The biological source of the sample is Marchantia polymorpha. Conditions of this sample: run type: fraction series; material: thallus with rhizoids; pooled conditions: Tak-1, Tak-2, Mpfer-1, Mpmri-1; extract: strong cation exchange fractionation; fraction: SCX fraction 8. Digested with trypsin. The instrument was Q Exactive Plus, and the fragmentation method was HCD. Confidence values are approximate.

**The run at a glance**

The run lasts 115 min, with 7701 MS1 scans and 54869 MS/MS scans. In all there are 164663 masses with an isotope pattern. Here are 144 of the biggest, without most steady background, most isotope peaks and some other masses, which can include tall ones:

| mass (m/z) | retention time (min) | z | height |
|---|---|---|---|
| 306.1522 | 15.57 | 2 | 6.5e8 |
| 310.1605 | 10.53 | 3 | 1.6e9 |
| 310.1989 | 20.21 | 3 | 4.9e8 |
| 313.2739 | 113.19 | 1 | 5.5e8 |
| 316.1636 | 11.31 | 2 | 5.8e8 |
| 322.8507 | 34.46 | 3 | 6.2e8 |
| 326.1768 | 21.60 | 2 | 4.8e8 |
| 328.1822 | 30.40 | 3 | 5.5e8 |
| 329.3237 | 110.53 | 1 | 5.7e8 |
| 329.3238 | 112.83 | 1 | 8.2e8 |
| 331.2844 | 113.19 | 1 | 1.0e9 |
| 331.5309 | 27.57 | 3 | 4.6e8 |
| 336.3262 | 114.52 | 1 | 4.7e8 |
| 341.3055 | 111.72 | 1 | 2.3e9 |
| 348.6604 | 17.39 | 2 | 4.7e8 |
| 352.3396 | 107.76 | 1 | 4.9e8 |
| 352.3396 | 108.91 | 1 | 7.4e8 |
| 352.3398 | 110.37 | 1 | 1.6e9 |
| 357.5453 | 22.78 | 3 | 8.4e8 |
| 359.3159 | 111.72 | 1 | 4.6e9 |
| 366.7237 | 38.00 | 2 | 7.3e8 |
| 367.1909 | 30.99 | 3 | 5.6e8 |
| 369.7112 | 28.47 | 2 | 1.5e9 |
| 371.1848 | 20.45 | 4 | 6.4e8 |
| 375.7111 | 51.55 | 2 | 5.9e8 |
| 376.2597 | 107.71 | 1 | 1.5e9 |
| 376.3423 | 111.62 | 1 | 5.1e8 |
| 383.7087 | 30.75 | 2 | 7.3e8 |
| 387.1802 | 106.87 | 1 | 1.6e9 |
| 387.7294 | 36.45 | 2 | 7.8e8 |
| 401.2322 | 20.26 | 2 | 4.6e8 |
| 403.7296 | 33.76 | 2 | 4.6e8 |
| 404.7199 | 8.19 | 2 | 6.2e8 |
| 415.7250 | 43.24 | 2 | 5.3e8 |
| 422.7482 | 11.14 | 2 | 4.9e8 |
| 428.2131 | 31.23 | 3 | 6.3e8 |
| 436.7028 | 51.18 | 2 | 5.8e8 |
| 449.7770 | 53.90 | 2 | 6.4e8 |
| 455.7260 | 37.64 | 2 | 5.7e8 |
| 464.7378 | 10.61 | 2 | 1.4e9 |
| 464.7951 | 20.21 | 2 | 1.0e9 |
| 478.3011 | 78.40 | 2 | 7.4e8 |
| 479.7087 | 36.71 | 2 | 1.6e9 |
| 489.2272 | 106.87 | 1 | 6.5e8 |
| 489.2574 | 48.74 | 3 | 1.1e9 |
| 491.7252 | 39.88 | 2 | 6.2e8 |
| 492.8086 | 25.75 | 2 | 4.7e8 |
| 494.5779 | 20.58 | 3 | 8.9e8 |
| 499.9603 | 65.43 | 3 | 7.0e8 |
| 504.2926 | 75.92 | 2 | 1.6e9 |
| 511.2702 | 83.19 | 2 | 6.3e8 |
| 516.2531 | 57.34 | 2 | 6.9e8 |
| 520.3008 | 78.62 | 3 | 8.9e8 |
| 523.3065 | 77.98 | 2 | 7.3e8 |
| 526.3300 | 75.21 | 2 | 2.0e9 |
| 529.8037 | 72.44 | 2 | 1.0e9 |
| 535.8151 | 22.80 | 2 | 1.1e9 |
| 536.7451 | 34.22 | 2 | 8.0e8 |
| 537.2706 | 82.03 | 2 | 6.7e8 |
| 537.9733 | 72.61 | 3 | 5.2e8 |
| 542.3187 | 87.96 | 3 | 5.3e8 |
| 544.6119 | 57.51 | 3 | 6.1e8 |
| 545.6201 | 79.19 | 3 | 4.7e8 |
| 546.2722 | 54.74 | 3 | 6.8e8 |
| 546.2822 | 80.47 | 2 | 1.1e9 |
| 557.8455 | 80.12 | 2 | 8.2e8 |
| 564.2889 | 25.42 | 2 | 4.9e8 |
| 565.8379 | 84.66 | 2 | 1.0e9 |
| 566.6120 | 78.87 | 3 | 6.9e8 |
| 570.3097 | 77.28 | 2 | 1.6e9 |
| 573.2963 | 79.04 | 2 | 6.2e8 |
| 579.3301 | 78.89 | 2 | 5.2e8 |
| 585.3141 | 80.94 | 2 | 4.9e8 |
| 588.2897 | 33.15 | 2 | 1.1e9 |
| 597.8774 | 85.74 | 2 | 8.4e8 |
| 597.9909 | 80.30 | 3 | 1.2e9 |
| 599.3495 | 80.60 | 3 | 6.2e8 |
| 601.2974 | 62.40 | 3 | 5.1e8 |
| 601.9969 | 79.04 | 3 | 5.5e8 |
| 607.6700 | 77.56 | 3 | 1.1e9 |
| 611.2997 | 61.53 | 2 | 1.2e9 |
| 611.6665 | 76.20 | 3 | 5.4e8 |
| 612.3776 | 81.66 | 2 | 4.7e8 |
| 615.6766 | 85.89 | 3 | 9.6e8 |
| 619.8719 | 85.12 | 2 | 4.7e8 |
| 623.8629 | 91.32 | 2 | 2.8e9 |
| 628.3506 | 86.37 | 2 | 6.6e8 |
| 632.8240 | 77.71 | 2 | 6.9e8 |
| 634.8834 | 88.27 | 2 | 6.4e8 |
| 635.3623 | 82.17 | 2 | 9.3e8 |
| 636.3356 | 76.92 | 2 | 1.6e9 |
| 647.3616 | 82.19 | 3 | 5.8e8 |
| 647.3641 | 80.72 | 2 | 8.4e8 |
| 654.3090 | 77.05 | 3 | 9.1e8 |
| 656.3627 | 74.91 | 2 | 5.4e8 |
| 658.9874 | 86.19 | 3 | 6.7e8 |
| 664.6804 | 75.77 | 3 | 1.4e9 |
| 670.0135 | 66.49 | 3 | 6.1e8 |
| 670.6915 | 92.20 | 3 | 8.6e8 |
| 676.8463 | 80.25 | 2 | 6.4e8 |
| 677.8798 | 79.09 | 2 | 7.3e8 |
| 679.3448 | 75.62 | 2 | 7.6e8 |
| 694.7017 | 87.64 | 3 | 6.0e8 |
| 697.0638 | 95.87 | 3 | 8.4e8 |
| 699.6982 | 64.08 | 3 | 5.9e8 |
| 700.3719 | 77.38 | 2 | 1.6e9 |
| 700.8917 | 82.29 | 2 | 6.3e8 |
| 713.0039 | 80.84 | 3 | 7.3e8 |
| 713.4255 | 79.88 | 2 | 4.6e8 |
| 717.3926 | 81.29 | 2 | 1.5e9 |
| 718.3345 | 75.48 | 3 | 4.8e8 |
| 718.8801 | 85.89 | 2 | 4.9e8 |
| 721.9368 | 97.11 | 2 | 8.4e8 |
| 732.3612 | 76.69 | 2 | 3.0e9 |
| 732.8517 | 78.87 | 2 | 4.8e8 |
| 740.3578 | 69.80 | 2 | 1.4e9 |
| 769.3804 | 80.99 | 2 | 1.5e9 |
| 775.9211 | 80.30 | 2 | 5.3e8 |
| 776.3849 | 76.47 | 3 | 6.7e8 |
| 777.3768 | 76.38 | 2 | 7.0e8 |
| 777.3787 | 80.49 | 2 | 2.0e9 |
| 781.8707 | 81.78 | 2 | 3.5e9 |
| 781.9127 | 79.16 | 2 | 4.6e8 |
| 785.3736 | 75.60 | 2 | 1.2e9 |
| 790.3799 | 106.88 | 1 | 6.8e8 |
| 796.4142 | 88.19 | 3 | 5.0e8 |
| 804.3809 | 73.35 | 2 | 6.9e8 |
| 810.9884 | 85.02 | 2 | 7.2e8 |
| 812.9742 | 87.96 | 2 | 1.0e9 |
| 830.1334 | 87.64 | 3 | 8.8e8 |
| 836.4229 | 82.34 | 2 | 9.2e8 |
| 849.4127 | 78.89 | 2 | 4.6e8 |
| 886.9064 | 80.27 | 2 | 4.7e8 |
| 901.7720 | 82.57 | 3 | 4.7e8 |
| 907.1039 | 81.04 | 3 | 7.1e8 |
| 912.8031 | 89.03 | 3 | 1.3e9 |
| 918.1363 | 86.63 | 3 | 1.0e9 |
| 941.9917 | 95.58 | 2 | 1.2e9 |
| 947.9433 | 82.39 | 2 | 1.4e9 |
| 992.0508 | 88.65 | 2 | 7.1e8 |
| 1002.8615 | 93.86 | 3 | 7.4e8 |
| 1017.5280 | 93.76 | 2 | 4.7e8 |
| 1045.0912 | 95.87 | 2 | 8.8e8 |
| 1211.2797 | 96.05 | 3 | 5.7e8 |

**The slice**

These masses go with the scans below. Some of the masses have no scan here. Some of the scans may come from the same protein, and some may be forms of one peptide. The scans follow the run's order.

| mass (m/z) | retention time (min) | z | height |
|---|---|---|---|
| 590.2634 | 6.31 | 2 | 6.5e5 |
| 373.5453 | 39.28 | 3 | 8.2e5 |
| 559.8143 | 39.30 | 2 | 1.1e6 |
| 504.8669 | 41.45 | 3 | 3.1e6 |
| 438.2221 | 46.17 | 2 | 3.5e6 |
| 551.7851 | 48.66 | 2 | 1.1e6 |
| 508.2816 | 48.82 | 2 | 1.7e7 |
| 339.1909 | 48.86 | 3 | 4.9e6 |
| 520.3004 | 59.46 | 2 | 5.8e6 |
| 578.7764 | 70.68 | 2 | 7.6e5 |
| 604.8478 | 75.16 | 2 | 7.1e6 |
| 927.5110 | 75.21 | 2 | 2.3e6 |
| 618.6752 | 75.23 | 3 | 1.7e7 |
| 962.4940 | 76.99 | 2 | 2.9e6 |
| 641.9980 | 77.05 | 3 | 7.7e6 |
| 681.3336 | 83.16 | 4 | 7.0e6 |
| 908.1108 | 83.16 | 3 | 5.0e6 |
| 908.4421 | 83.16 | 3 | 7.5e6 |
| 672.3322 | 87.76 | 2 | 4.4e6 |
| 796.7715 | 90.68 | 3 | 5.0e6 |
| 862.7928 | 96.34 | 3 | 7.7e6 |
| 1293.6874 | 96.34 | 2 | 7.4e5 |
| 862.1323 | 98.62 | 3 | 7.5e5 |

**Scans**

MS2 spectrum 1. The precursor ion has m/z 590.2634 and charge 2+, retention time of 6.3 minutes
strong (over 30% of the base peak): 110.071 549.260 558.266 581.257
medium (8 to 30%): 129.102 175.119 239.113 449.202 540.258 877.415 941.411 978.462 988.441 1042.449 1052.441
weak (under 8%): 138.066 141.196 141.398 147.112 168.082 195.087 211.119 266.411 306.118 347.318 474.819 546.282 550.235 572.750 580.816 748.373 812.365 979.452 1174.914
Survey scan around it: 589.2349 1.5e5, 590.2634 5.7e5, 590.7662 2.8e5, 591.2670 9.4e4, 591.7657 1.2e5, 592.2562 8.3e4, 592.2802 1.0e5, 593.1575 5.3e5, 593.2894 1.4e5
Fragment ions:
- y1 +R, 175.12
- y6, 812.37
- y7 +E, 941.41
- y8 +T, 1042.45
- b2 +HT, 239.11
- y6-CH4SO, 748.37
- y7-CH4SO, 877.42
- y8-CH4SO, 978.46
- a2, 211.12
- precursor-CH4SO^2+, 558.27
- precursor-H2O^2+, 581.26
- imm. H, 110.07
Putative peptide: HTEYM[Oxidation]QQAR
P(correct): 99%
Other possibilities: none close

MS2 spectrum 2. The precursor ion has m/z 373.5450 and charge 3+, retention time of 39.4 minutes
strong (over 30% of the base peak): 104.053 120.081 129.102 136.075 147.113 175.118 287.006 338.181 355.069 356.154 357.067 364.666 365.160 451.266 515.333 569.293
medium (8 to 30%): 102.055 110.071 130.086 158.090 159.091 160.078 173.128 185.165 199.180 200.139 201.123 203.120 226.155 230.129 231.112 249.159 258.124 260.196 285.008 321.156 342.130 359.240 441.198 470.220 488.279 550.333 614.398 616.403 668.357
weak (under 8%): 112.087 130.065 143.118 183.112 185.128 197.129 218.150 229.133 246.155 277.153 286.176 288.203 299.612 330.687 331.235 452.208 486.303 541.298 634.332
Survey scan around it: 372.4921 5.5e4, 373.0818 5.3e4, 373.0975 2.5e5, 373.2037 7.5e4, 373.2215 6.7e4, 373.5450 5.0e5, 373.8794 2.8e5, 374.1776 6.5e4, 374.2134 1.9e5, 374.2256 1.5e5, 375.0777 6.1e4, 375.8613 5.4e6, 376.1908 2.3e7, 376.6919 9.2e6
Fragment ions:
- y1 +R, 175.12
- y2 +Y, 338.18
- y3 +I, 451.27
- y4 +V, 550.33
- b2 +KP, 226.16
- b4 +ED, 470.22
- b5 +V, 569.29
- b6 +V, 668.36
- y1-NH3, 158.09
- y2-NH3, 321.16
- b4-H2O, 452.21
- a5, 541.30
- int(PED), 342.13
- int(PEDV), 441.20
- imm. E, 102.06
- imm. R-NH3, 112.09
- imm. Y, 136.08
Putative peptide: KPEDVVIYR
P(correct): 99%
Other possibilities: none close

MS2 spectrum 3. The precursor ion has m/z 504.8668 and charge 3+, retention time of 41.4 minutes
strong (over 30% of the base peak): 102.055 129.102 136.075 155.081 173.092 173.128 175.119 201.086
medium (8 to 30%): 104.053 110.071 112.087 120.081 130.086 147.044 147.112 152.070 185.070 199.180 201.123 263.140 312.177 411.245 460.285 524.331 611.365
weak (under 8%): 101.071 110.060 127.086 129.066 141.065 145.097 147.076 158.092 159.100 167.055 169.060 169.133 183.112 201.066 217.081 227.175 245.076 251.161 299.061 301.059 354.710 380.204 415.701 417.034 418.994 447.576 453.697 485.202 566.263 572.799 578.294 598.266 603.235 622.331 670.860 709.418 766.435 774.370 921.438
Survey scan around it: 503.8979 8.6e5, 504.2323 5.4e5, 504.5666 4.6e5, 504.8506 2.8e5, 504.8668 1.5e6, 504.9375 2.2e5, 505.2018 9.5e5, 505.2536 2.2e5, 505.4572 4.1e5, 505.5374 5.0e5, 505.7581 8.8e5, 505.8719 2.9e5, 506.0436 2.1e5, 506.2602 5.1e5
Fragment ions: nothing assigned
Putative peptide: no peptide assigned

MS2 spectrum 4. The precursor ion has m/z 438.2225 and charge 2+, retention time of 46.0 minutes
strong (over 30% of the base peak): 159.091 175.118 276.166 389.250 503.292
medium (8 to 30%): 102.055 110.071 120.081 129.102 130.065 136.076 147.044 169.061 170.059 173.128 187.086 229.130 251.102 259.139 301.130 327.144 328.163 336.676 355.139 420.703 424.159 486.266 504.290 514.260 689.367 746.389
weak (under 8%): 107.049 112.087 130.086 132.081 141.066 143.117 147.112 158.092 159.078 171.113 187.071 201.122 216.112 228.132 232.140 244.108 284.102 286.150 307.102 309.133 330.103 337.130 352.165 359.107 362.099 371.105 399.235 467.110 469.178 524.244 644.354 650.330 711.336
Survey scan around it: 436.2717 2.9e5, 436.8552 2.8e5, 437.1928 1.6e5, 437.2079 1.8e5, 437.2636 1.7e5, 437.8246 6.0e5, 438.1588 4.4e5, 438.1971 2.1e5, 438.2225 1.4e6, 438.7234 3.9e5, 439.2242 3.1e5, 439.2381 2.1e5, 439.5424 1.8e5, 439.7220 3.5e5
Fragment ions:
- y1 +R, 175.12
- y2 +T, 276.17
- y3 +I, 389.25
- y4 +N, 503.29
- y5 +W, 689.37
- y6 +G, 746.39
- b2 +EG, 187.07
- y1-NH3, 158.09
- y2-NH3, 259.14
- y4-NH3, 486.27
- y5-NH3^2+, 336.68
- b2-H2O, 169.06
- b3-H2O, 355.14
- b4-H2O, 469.18
- a1, 102.06
- a2, 159.08
- int(GW-CO), 216.11
- int(NI), 228.13
- int(GW), 244.11
- int(WN), 301.13
- imm. R-NH3, 112.09
- imm. W, 159.09
Putative peptide: EGWNITR
P(correct): 99%
Other possibilities: none close

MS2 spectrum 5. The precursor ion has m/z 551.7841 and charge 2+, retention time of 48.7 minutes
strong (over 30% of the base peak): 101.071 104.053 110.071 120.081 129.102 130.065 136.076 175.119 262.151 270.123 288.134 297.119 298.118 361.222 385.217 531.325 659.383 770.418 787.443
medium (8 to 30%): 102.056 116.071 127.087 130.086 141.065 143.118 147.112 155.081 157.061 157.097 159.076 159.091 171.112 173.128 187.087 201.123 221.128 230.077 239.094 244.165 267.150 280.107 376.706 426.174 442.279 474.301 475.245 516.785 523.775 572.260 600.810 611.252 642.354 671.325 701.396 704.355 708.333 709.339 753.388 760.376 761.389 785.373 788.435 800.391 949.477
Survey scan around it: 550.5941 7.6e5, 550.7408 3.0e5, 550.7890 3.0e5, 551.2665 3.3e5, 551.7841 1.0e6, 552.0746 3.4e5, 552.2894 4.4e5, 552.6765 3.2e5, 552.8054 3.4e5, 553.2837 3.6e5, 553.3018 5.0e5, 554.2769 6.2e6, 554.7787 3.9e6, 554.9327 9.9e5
Fragment ions:
- y1 +R, 175.12
- y2 +S, 262.15
- y3 +V, 361.22
- y4 +L, 474.30
- y5 +G, 531.33
- y6 +Q, 659.38
- y7 +Q, 787.44
- y6-NH3, 642.35
- y7-NH3, 770.42
- y7-H2O^2+, 385.22
- b2-H2O, 298.12
- b3-H2O, 426.17
- b5-H2O, 611.25
- a1, 102.06
- a2, 288.13
- int(GL-CO), 143.12
- int(GL), 171.11
- imm. Q, 101.07
- imm. W, 159.09
Putative peptide: EWQQGLVSR
P(correct): 99%
Other possibilities: none close

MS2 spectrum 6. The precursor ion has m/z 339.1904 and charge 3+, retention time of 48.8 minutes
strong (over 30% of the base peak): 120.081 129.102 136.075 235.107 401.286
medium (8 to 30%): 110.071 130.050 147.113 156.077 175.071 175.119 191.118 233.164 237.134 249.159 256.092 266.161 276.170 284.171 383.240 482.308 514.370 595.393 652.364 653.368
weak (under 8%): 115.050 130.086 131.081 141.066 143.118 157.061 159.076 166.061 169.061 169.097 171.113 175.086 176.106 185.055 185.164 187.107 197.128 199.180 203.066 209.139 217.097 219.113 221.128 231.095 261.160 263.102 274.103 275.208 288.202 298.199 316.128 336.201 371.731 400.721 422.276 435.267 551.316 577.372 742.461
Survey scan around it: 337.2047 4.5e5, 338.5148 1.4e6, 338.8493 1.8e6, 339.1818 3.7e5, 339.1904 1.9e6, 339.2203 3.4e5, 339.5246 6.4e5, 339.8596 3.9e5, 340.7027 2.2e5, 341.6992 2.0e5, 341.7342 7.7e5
Fragment ions:
- y1 +K, 147.11
- y2 +H, 284.17
- y3 +V, 383.24
- y4 +V, 482.31
- y5 +L, 595.39
- y5^2+, 298.20
- y6 +F, 742.46
- y6^2+, 371.73
- b2 +DS, 203.07
- b3 +A, 274.10
- y1-H2O, 129.10
- y1-NH3, 130.09
- y2-H2O, 266.16
- b2-H2O, 185.06
- b3-H2O, 256.09
- a2, 175.07
- int(VVH), 336.20
- imm. H, 110.07
- imm. F, 120.08
Putative peptide: DSAFLVVHK
P(correct): 99%
Other possibilities: none close

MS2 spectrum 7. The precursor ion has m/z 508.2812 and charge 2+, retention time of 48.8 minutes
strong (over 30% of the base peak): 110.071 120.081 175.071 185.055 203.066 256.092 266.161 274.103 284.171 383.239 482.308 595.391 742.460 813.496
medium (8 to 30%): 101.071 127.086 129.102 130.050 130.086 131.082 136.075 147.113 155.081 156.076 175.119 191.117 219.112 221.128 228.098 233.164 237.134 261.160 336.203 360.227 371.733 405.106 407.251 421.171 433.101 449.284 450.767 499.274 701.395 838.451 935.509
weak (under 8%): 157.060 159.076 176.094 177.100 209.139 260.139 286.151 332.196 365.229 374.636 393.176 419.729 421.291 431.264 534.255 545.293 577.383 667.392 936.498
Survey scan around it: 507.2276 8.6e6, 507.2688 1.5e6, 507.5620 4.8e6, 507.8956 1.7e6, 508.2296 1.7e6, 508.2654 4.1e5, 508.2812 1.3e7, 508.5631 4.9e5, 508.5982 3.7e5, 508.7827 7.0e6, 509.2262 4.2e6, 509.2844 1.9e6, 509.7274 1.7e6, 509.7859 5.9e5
The same neutral mass as scan 6, in a different charge state and at about the same time. Shared peaks include scan 6's b3, y1, y2, y3, y4, y5, y6 and y6^2+.
Fragment ions:
- y1 +K, 147.11
- y2 +H, 284.17
- y3 +V, 383.24
- y4 +V, 482.31
- y5 +L, 595.39
- y6 +F, 742.46
- y6^2+, 371.73
- y7 +A, 813.50
- y7^2+, 407.25
- y8^2+ +S, 450.77
- b2 +DS, 203.07
- b3 +A, 274.10
- b4 +F, 421.17
- b5 +L, 534.26
- y1-H2O, 129.10
- y1-NH3, 130.09
- y2-H2O, 266.16
- y3-H2O, 365.23
- b2-H2O, 185.06
- b3-H2O, 256.09
- a2, 175.07
- a4, 393.18
- precursor-H2O^2+, 499.27
- int(SA-CO), 131.08
- int(SA), 159.08
- int(AF-CO), 191.12
- int(VH-CO), 209.14
- int(AF), 219.11
- int(FL-CO), 233.16
- int(VH), 237.13
- int(FL), 261.16
- int(AFL), 332.20
- int(VVH), 336.20
- int(FLV), 360.23
- int(AFLV), 431.26
- int(LVVH), 449.28
- imm. H, 110.07
- imm. F, 120.08
Putative peptide: DSAFLVVHK
P(correct): 99%
Other possibilities: none close

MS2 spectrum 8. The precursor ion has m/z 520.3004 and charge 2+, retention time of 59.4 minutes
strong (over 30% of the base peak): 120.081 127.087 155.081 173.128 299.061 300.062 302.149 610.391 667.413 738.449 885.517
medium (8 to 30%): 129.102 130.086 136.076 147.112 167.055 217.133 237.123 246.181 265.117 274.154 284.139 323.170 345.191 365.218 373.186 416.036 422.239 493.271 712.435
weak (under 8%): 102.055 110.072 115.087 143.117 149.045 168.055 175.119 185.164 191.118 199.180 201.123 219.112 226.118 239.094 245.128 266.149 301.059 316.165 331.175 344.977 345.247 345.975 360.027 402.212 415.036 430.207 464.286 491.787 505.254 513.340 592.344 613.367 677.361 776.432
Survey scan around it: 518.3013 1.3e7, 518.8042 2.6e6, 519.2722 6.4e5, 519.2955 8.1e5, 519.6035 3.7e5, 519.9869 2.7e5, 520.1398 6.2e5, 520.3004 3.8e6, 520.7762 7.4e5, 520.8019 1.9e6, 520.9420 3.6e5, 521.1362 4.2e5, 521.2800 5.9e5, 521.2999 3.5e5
Fragment ions:
- y1 +K, 147.11
- y2 +V, 246.18
- y3 +V, 345.25
- y5 +PA, 513.34
- y6 +P, 610.39
- y7 +G, 667.41
- y8 +A, 738.45
- y9 +F, 885.52
- y10^2+ +P, 491.79
- b2 +GP, 155.08
- b3 +F, 302.15
- b4 +A, 373.19
- b5 +G, 430.21
- y1-H2O, 129.10
- y1-NH3, 130.09
- b3-H2O, 284.14
- a2, 127.09
- a3, 274.15
- a4, 345.19
- a5, 402.21
- int(FA-CO), 191.12
- int(PF-CO), 217.13
- int(FA), 219.11
- int(AGP), 226.12
- int(PF), 245.13
- int(PPA), 266.15
- int(PFA), 316.17
- int(AGPP), 323.17
- int(PPAV), 365.22
- int(PPAVV), 464.29
- imm. F, 120.08
Putative peptide: GPFAGPPAVVK
P(correct): 99%
Other possibilities: none close

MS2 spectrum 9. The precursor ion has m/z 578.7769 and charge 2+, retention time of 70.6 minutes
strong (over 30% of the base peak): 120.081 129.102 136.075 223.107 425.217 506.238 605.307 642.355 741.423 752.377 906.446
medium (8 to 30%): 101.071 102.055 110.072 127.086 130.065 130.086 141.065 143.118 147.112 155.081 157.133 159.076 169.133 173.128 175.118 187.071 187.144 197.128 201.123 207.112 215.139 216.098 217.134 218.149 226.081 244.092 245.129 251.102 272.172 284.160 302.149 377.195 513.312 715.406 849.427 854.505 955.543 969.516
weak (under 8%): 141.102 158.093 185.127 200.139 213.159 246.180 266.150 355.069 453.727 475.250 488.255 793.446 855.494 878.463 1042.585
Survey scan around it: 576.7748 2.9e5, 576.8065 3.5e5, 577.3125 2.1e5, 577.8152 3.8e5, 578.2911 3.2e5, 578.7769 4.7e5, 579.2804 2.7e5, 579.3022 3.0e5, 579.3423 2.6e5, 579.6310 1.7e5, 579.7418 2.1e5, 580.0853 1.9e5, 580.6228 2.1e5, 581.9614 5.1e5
Fragment ions:
- y1 +R, 175.12
- y3 +AM, 377.20
- y4 +E, 506.24
- y5 +V, 605.31
- y6 +F, 752.38
- y7 +P, 849.43
- y7^2+, 425.22
- y8 +G, 906.45
- y8^2+, 453.73
- b2 +SY, 251.10
- y1-NH3, 158.09
- a2, 223.11
- int(GP-CO), 127.09
- int(GP), 155.08
- int(PF-CO), 217.13
- int(PF), 245.13
- int(GPF), 302.15
- imm. E, 102.06
- imm. F, 120.08
- imm. Y, 136.08
Putative peptide: SYGPFVEAMR
P(correct): 99%
Other possibilities: none close

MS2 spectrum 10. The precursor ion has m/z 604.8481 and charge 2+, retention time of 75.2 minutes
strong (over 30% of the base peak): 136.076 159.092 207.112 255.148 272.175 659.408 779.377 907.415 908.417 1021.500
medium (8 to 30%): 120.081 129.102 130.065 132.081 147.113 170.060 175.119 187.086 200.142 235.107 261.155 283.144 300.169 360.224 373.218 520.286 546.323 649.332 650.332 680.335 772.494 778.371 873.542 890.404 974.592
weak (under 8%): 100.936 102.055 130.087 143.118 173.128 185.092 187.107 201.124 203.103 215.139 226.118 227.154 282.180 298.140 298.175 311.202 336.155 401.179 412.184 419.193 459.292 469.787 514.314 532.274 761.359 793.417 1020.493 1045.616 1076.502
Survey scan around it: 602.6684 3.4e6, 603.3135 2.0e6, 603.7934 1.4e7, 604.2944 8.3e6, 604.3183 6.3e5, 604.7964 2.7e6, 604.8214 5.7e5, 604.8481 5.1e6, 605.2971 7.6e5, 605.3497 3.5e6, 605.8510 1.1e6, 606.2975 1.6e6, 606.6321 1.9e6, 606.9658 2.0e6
Fragment ions:
- y1 +K, 147.11
- y2 +N, 261.16
- y3 +V, 360.22
- y4 +V, 459.29
- y5 +S, 546.32
- y6 +L, 659.41
- y7 +L, 772.49
- y8 +T, 873.54
- y9 +T, 974.59
- y10 +A, 1045.62
- b2 +YA, 235.11
- b3 +T, 336.16
- y1-H2O, 129.10
- y1-NH3, 130.09
- y10-H2O^2+, 514.31
- b4-H2O, 419.19
- b5-H2O, 532.27
- a2, 207.11
- imm. Y, 136.08
Putative peptide: YATTLLSVVNK
P(correct): 99%
Other possibilities: none close
Likely co-fragmented peptide: WLEEEFTPR [z=2] - y1 175.12, b2 300.17, y3 373.22, y4 520.29, y5 649.33, y6 778.37, y7 907.42, y8 1020.49

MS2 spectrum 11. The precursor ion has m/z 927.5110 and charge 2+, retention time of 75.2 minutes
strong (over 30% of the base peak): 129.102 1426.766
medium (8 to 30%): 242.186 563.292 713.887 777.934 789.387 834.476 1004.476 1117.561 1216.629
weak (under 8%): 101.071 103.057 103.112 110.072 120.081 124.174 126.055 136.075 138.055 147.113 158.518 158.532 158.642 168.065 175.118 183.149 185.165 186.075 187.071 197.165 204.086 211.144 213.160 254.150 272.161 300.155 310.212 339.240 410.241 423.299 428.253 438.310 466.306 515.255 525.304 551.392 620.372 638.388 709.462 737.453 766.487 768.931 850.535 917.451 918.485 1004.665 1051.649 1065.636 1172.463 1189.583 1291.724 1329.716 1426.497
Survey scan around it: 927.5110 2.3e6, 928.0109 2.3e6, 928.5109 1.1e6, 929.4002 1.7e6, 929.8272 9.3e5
Fragment ions:
- y1 +R, 175.12
- y5, 563.29
- y7 +PE, 789.39
- y8 +Q, 917.45
- y9 +S, 1004.48
- y10 +I, 1117.56
- y11 +V, 1216.63
- y12 +L, 1329.72
- y13 +P, 1426.77
- y13^2+, 713.89
- y14^2+ +K, 777.93
- y15^2+ +I, 834.48
- b2 +AD, 187.07
- b3 +I, 300.16
- b4 +K, 428.25
- b5 +P, 525.30
- b6 +L, 638.39
- b7 +V, 737.45
- b8 +I, 850.54
- b10 +SQ, 1065.64
- b12 +PE, 1291.72
- y14-H2O^2+, 768.93
- b4-H2O, 410.24
- b6-H2O, 620.37
- a3, 272.16
- a7, 709.46
- int(PL-CO), 183.15
- int(LV-CO), 185.17
- int(PL), 211.14
- int(LV), 213.16
- int(IK), 242.19
- int(PLV), 310.21
- int(IKP), 339.24
- int(KPLV), 438.31
- imm. Q, 101.07
- imm. F, 120.08
Putative peptide: ADIKPLVISQPEGPSFR
P(correct): 99%
Other possibilities: none close

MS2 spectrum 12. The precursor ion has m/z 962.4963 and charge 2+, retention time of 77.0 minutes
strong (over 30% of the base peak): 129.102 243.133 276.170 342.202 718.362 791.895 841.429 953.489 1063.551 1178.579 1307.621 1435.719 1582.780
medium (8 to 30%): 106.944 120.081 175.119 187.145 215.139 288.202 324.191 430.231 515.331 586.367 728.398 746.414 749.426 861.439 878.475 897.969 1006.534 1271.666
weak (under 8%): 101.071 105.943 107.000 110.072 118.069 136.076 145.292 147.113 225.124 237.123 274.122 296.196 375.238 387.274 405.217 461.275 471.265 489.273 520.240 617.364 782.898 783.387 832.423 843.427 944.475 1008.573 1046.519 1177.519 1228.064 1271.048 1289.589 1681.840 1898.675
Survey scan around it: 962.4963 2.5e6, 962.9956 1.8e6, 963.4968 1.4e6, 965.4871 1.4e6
Fragment ions:
- y1 +R, 175.12
- y2 +L, 288.20
- y3 +V, 387.27
- y4 +Q, 515.33
- y5 +A, 586.37
- y6 +Y, 749.43
- y7 +E, 878.48
- y8 +Q, 1006.53
- y9 +G, 1063.55
- y10 +D, 1178.58
- y11 +E, 1307.62
- y12 +K, 1435.72
- y12^2+, 718.36
- y13 +F, 1582.78
- y13^2+, 791.90
- y14 +V, 1681.84
- y14^2+, 841.43
- y15^2+ +L, 897.97
- b2 +EL, 243.13
- b3 +V, 342.20
- b4 +F, 489.27
- b5 +K, 617.36
- b6 +E, 746.41
- b7 +D, 861.44
- b9 +GQ, 1046.52
- y13-H2O^2+, 782.90
- y13-NH3^2+, 783.39
- y14-H2O^2+, 832.42
- b2-H2O, 225.12
- b3-H2O, 324.19
- b4-H2O, 471.27
- b6-H2O, 728.40
- b7-H2O, 843.43
- a2, 215.14
- a4, 461.28
- precursor-H2O^2+, 953.49
- int(FK), 276.17
- int(VFK), 375.24
- int(FKED), 520.24
- imm. Q, 101.07
- imm. F, 120.08
- imm. Y, 136.08
Putative peptide: ELVFKEDGQEYAQVLR
P(correct): 99%
Other possibilities: none close

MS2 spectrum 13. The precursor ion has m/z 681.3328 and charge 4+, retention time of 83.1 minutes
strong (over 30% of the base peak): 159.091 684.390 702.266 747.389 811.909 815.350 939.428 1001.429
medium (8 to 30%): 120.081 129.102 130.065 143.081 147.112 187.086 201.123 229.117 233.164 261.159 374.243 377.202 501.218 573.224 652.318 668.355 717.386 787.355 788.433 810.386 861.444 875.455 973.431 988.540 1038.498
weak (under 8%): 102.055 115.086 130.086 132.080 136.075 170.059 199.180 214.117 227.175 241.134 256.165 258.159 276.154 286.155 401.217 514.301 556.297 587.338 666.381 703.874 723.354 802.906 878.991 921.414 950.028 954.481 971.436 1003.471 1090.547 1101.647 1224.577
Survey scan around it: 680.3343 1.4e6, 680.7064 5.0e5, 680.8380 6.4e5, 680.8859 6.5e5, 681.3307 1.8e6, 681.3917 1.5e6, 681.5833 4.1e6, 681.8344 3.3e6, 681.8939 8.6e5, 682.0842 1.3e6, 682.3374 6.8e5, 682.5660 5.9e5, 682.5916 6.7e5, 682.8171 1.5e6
Fragment ions:
- y1 +K, 147.11
- y2 +E, 276.15
- y3 +T, 377.20
- y5 +PL, 587.34
- y6 +P, 684.39
- y11^2+, 668.36
- y12^2+ +A, 703.87
- y13^2+ +S, 747.39
- y14^2+ +E, 811.91
- y15^2+ +V, 861.44
- y16^2+ +W, 954.48
- b5, 573.22
- b6 +E, 702.27
- b7 +L, 815.35
- b8 +W, 1001.43
- b8^2+, 501.22
- y1-H2O, 129.10
- y1-NH3, 130.09
- y6-H2O, 666.38
- y14-H2O^2+, 802.91
- a7, 787.36
- a8, 973.43
- int(VE-CO), 201.12
- int(VE), 229.12
- int(WV-CO), 258.16
- int(WV), 286.16
- int(PRPWD), 652.32
- imm. E, 102.06
- imm. W, 159.09
Putative peptide: RDDADELWVESAPRPWDPPLTEK
P(correct): 99%
Other possibilities: none close

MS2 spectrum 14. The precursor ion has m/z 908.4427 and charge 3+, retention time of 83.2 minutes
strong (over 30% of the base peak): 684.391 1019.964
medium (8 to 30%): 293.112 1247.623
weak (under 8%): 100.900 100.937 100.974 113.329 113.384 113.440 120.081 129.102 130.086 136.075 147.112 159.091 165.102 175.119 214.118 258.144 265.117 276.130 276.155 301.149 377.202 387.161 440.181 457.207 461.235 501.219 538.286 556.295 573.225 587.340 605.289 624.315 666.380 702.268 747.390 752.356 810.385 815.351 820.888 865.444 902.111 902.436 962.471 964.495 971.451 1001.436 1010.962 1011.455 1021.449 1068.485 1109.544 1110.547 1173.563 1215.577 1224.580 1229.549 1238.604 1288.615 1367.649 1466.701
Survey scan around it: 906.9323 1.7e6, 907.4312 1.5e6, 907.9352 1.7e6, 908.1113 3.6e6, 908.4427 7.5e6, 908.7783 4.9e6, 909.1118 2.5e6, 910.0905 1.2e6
Fragment ions:
- y1 +K, 147.11
- y2 +E, 276.16
- y3 +T, 377.20
- y5 +PL, 587.34
- y6 +P, 684.39
- y13^2+, 747.39
- b3 +RDD, 387.16
- b5 +AD, 573.23
- b6 +E, 702.27
- b7 +L, 815.35
- b8 +W, 1001.44
- b8^2+, 501.22
- b10 +VE, 1229.55
- b14^2+, 820.89
- b17^2+ +PWD, 1019.96
- b18^2+ +P, 1068.49
- b20^2+ +PL, 1173.56
- b22^2+ +TE, 1288.62
- y1-H2O, 129.10
- y1-NH3, 130.09
- y2-H2O, 258.14
- y6-H2O, 666.38
- b17-H2O^2+, 1010.96
- b17-NH3^2+, 1011.46
- b21-NH3^2+, 1215.58
- precursor-H2O^3+, 902.11
- precursor-NH3^3+, 902.44
- int(PPLTE), 538.29
- imm. W, 159.09
Putative peptide: RDDADELWVESAPRPWDPPLTEK via the M+1 peak
P(correct): 99%
Other possibilities: none close

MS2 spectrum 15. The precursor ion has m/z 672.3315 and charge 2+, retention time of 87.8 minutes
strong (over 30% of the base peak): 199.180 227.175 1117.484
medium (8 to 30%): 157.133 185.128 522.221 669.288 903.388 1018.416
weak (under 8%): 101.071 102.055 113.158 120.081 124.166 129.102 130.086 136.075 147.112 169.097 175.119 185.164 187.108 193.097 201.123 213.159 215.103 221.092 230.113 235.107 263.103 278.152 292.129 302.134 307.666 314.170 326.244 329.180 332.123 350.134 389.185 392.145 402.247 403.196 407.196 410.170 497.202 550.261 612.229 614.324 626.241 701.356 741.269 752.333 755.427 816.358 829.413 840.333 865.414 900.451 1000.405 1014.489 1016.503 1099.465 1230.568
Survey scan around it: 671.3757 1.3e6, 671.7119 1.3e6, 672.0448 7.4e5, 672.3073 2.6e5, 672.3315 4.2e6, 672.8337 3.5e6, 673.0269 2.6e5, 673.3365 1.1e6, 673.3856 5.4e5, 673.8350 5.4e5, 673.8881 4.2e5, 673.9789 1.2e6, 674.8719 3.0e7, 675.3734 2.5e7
Fragment ions:
- y1 +K, 147.11
- y2 +M, 278.15
- y3 +E, 407.20
- y4 +D, 522.22
- y5 +F, 669.29
- y6 +F, 816.36
- y7 +S, 903.39
- y8 +D, 1018.42
- y9 +V, 1117.48
- y10 +I, 1230.57
- b2 +II, 227.18
- b3 +V, 326.24
- y1-H2O, 129.10
- y1-NH3, 130.09
- y3-H2O, 389.19
- y8-H2O, 1000.41
- y9-H2O, 1099.47
- a2, 199.18
- int(IV-CO), 185.16
- int(VD-CO), 187.11
- int(IV), 213.16
- int(VD), 215.10
- int(SF), 235.11
- int(FD), 263.10
- int(VDS), 302.13
- int(DSF-H2O), 332.12
- int(DSF), 350.13
- int(FDE), 392.15
- int(FFD), 410.17
- int(DSFF), 497.20
- imm. E, 102.06
- imm. F, 120.08
Putative peptide: IIVDSFFDEMK
P(correct): 99%
Other possibilities: none close

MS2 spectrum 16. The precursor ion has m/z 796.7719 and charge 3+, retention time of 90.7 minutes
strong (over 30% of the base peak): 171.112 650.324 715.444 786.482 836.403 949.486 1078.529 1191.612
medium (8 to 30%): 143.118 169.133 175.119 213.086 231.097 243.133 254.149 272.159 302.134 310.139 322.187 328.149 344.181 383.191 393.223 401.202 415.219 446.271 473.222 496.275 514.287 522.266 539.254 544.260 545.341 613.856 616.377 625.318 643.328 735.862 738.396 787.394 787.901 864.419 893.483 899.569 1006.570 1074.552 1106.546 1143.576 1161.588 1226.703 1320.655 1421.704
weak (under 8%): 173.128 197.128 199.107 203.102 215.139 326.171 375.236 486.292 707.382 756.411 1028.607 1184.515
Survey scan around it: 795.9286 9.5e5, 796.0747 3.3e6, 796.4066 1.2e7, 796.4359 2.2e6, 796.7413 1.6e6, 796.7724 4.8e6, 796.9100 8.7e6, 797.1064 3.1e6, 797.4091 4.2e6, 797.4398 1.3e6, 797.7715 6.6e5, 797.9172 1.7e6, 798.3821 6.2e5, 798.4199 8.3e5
Fragment ions:
- y1 +R, 175.12
- y3 +TV, 375.24
- y4 +A, 446.27
- y5 +V, 545.34
- y6 +A, 616.38
- y7 +V, 715.44
- y8 +A, 786.48
- y9 +I, 899.57
- y10 +E, 1028.61
- y12 +PT, 1226.70
- y12^2+, 613.86
- b5, 539.25
- b8 +PLD, 864.42
- b10 +PL, 1074.55
- b11 +S, 1161.59
- b11-H2O, 1143.58
- b14-H2O^2+, 735.86
- int(VAT-H2O), 254.15
- int(VAT), 272.16
- int(PTE-H2O), 310.14
- int(PLD), 326.17
- int(PTE), 328.15
- int(TEI), 344.18
- int(TEIA), 415.22
- int(PLSPT), 496.28
- int(PLSPTE), 625.32
Putative peptide: SQSVHPLDPLSPTEIAVAVATVR via the M+1 peak
P(correct): 99%
Other possibilities: none close

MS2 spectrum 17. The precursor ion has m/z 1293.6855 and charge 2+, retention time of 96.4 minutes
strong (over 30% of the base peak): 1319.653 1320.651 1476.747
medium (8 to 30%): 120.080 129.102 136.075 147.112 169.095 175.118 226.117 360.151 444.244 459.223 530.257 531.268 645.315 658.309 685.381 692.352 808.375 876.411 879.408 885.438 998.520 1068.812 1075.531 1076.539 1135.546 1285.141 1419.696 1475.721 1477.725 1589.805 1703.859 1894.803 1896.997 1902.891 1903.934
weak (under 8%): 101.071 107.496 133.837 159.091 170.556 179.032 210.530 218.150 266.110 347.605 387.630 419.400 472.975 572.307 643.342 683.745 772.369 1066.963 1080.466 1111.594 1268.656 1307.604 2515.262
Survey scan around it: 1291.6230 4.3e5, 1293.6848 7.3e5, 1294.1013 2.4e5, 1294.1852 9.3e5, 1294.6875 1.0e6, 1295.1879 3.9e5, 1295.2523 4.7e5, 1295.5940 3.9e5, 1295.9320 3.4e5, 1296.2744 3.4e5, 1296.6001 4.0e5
Fragment ions:
- y1 +K, 147.11
- y2 +A, 218.15
- y4 +PE, 444.24
- y5 +S, 531.27
- y6 +N, 645.32
- y7 +Y, 808.38
- y8 +A, 879.41
- y10 +PV, 1075.53
- y12 +PF, 1319.65
- y14 +GV, 1475.72
- b6, 685.38
- b9 +AQN, 998.52
- b10 +L, 1111.59
- y1-H2O, 129.10
- precursor-NH3^2+, 1285.14
- int(PDF), 360.15
- int(PDFV), 459.22
- int(PDFVA), 530.26
- int(PDFVAQ), 658.31
- imm. Q, 101.07
- imm. F, 120.08
- imm. Y, 136.08
- y10 iso1, 1076.54
- y12 iso1, 1320.65
Putative peptide: ILPDFVAQNLGVPFPVAYNSPEAK
P(correct): 99%
Other possibilities: none close

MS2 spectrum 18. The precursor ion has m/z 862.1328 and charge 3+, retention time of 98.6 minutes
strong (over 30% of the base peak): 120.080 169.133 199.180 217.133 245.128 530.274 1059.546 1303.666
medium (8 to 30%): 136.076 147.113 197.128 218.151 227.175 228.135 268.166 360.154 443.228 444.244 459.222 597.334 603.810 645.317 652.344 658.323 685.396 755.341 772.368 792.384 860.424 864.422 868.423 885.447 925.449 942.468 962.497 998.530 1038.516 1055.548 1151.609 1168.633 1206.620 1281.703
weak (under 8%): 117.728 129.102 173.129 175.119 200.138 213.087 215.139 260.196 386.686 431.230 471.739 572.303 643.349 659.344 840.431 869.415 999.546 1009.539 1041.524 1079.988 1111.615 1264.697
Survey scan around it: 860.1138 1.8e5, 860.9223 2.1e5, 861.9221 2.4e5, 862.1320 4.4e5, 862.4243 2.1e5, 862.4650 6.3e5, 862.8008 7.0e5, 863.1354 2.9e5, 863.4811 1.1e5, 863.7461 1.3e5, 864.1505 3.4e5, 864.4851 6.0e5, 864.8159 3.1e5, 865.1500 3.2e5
Fragment ions:
- y1 +K, 147.11
- y2 +A, 218.15
- y4 +PE, 444.24
- y6 +NS, 645.32
- y7 +F, 792.38
- y9 +VA, 962.50
- y10 +P, 1059.55
- y10^2+, 530.27
- y11 +F, 1206.62
- y11^2+, 603.81
- y12 +P, 1303.67
- y12^2+, 652.34
- b2 +IL, 227.18
- b6, 685.40
- b9 +AQN, 998.53
- b10 +L, 1111.62
- b11 +G, 1168.63
- b12 +L, 1281.70
- y1-H2O, 129.10
- y2-H2O, 200.14
- y10-H2O, 1041.52
- b11-NH3, 1151.61
- b12-NH3, 1264.70
- a2, 199.18
- int(PV-CO), 169.13
- int(PV), 197.13
- int(PD), 213.09
- int(PF-CO), 217.13
- int(NL), 228.14
- int(PF), 245.13
- int(GLP), 268.17
- int(PDF), 360.15
- int(PDFV), 459.22
- int(PDFVAQ), 658.32
- imm. F, 120.08
Putative peptide: ILPDFVAQNLGLPFPVAFNSPEAK
P(correct): 99%
Other possibilities: none close

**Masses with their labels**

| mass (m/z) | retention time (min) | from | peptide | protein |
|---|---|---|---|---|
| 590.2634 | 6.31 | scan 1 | HTEYM[Oxidation]QQAR | Parafibromin (A0A176VBX5) |
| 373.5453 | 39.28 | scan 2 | KPEDVVIYR | Parafibromin (A0A176VBX5) |
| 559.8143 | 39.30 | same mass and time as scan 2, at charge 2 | KPEDVVIYR | Parafibromin (A0A176VBX5) |
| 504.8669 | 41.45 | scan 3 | no label | - |
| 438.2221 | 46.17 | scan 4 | EGWNITR | Phosphoglycerate mutase-like protein (A0AAF6BZ50) |
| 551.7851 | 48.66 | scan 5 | EWQQGLVSR | Uncharacterized protein (A0AAF6BYE8) |
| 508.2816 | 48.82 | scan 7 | DSAFLVVHK | Translocon-associated protein subunit beta (A0A176WHL1) |
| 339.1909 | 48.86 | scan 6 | DSAFLVVHK | Translocon-associated protein subunit beta (A0A176WHL1) |
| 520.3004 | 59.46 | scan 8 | GPFAGPPAVVK | Translocon-associated protein subunit beta (A0A176WHL1) |
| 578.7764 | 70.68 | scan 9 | SYGPFVEAMR | Amine oxidase (A0A176W1A2) |
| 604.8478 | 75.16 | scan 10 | YATTLLSVVNK | Phosphoglycerate mutase-like protein (A0AAF6BZ50) |
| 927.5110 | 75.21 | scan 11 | ADIKPLVISQPEGPSFR | Amine oxidase (A0A176W1A2) |
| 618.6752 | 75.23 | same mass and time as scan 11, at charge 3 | ADIKPLVISQPEGPSFR | Amine oxidase (A0A176W1A2) |
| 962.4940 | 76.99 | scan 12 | ELVFKEDGQEYAQVLR | Eukaryotic translation initiation factor 4C (A0A176WDN5) |
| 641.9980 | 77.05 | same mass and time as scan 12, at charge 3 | ELVFKEDGQEYAQVLR | Eukaryotic translation initiation factor 4C (A0A176WDN5) |
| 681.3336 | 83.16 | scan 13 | RDDADELWVESAPRPWDPPLTEK | Phosphoglycerate mutase-like protein (A0AAF6BZ50) |
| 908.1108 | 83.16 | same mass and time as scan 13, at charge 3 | RDDADELWVESAPRPWDPPLTEK | Phosphoglycerate mutase-like protein (A0AAF6BZ50) |
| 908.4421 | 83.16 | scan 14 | RDDADELWVESAPRPWDPPLTEK via the M+1 peak | Phosphoglycerate mutase-like protein (A0AAF6BZ50) |
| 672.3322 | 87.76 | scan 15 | IIVDSFFDEMK | Uncharacterized protein (A0AAF6BYE8) |
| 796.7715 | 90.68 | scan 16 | SQSVHPLDPLSPTEIAVAVATVR via the M+1 peak | Amine oxidase (A0A176W1A2) |
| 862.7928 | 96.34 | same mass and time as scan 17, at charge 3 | ILPDFVAQNLGVPFPVAYNSPEAK | a variant or close relative of Uncharacterized protein (A0AAF6BYE8) |
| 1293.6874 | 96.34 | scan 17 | ILPDFVAQNLGVPFPVAYNSPEAK | a variant or close relative of Uncharacterized protein (A0AAF6BYE8) |
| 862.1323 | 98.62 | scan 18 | ILPDFVAQNLGLPFPVAFNSPEAK | Uncharacterized protein (A0AAF6BYE8) |

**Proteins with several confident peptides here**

- Scans 1 and 2: 2 peptides of Parafibromin (AXG93_2727s1200, A0A176VBX5). These scans cover residues 66-74 and 345-353 of its 519 residues.
- Scans 4, 10, 13 and 14: 3 peptides of Phosphoglycerate mutase-like protein (Mp_7g13340, A0AAF6BZ50). These scans cover residues 52-74, 89-95 and 211-221 of its 294 residues.
- Scans 5, 15, 17 and 18: 4 peptides of Uncharacterized protein (Mp_7g11420, A0AAF6BYE8) or of its close relatives.
- Scans 6, 7 and 8: 2 peptides of Translocon-associated protein subunit beta (AXG93_2278s1510, A0A176WHL1). These scans cover residues 8-16 and 90-100 of its 216 residues.
- Scans 9, 11 and 16: 3 peptides of Amine oxidase (AXG93_1712s1460, A0A176W1A2). These scans cover residues 84-106, 230-239 and 338-354 of its 789 residues.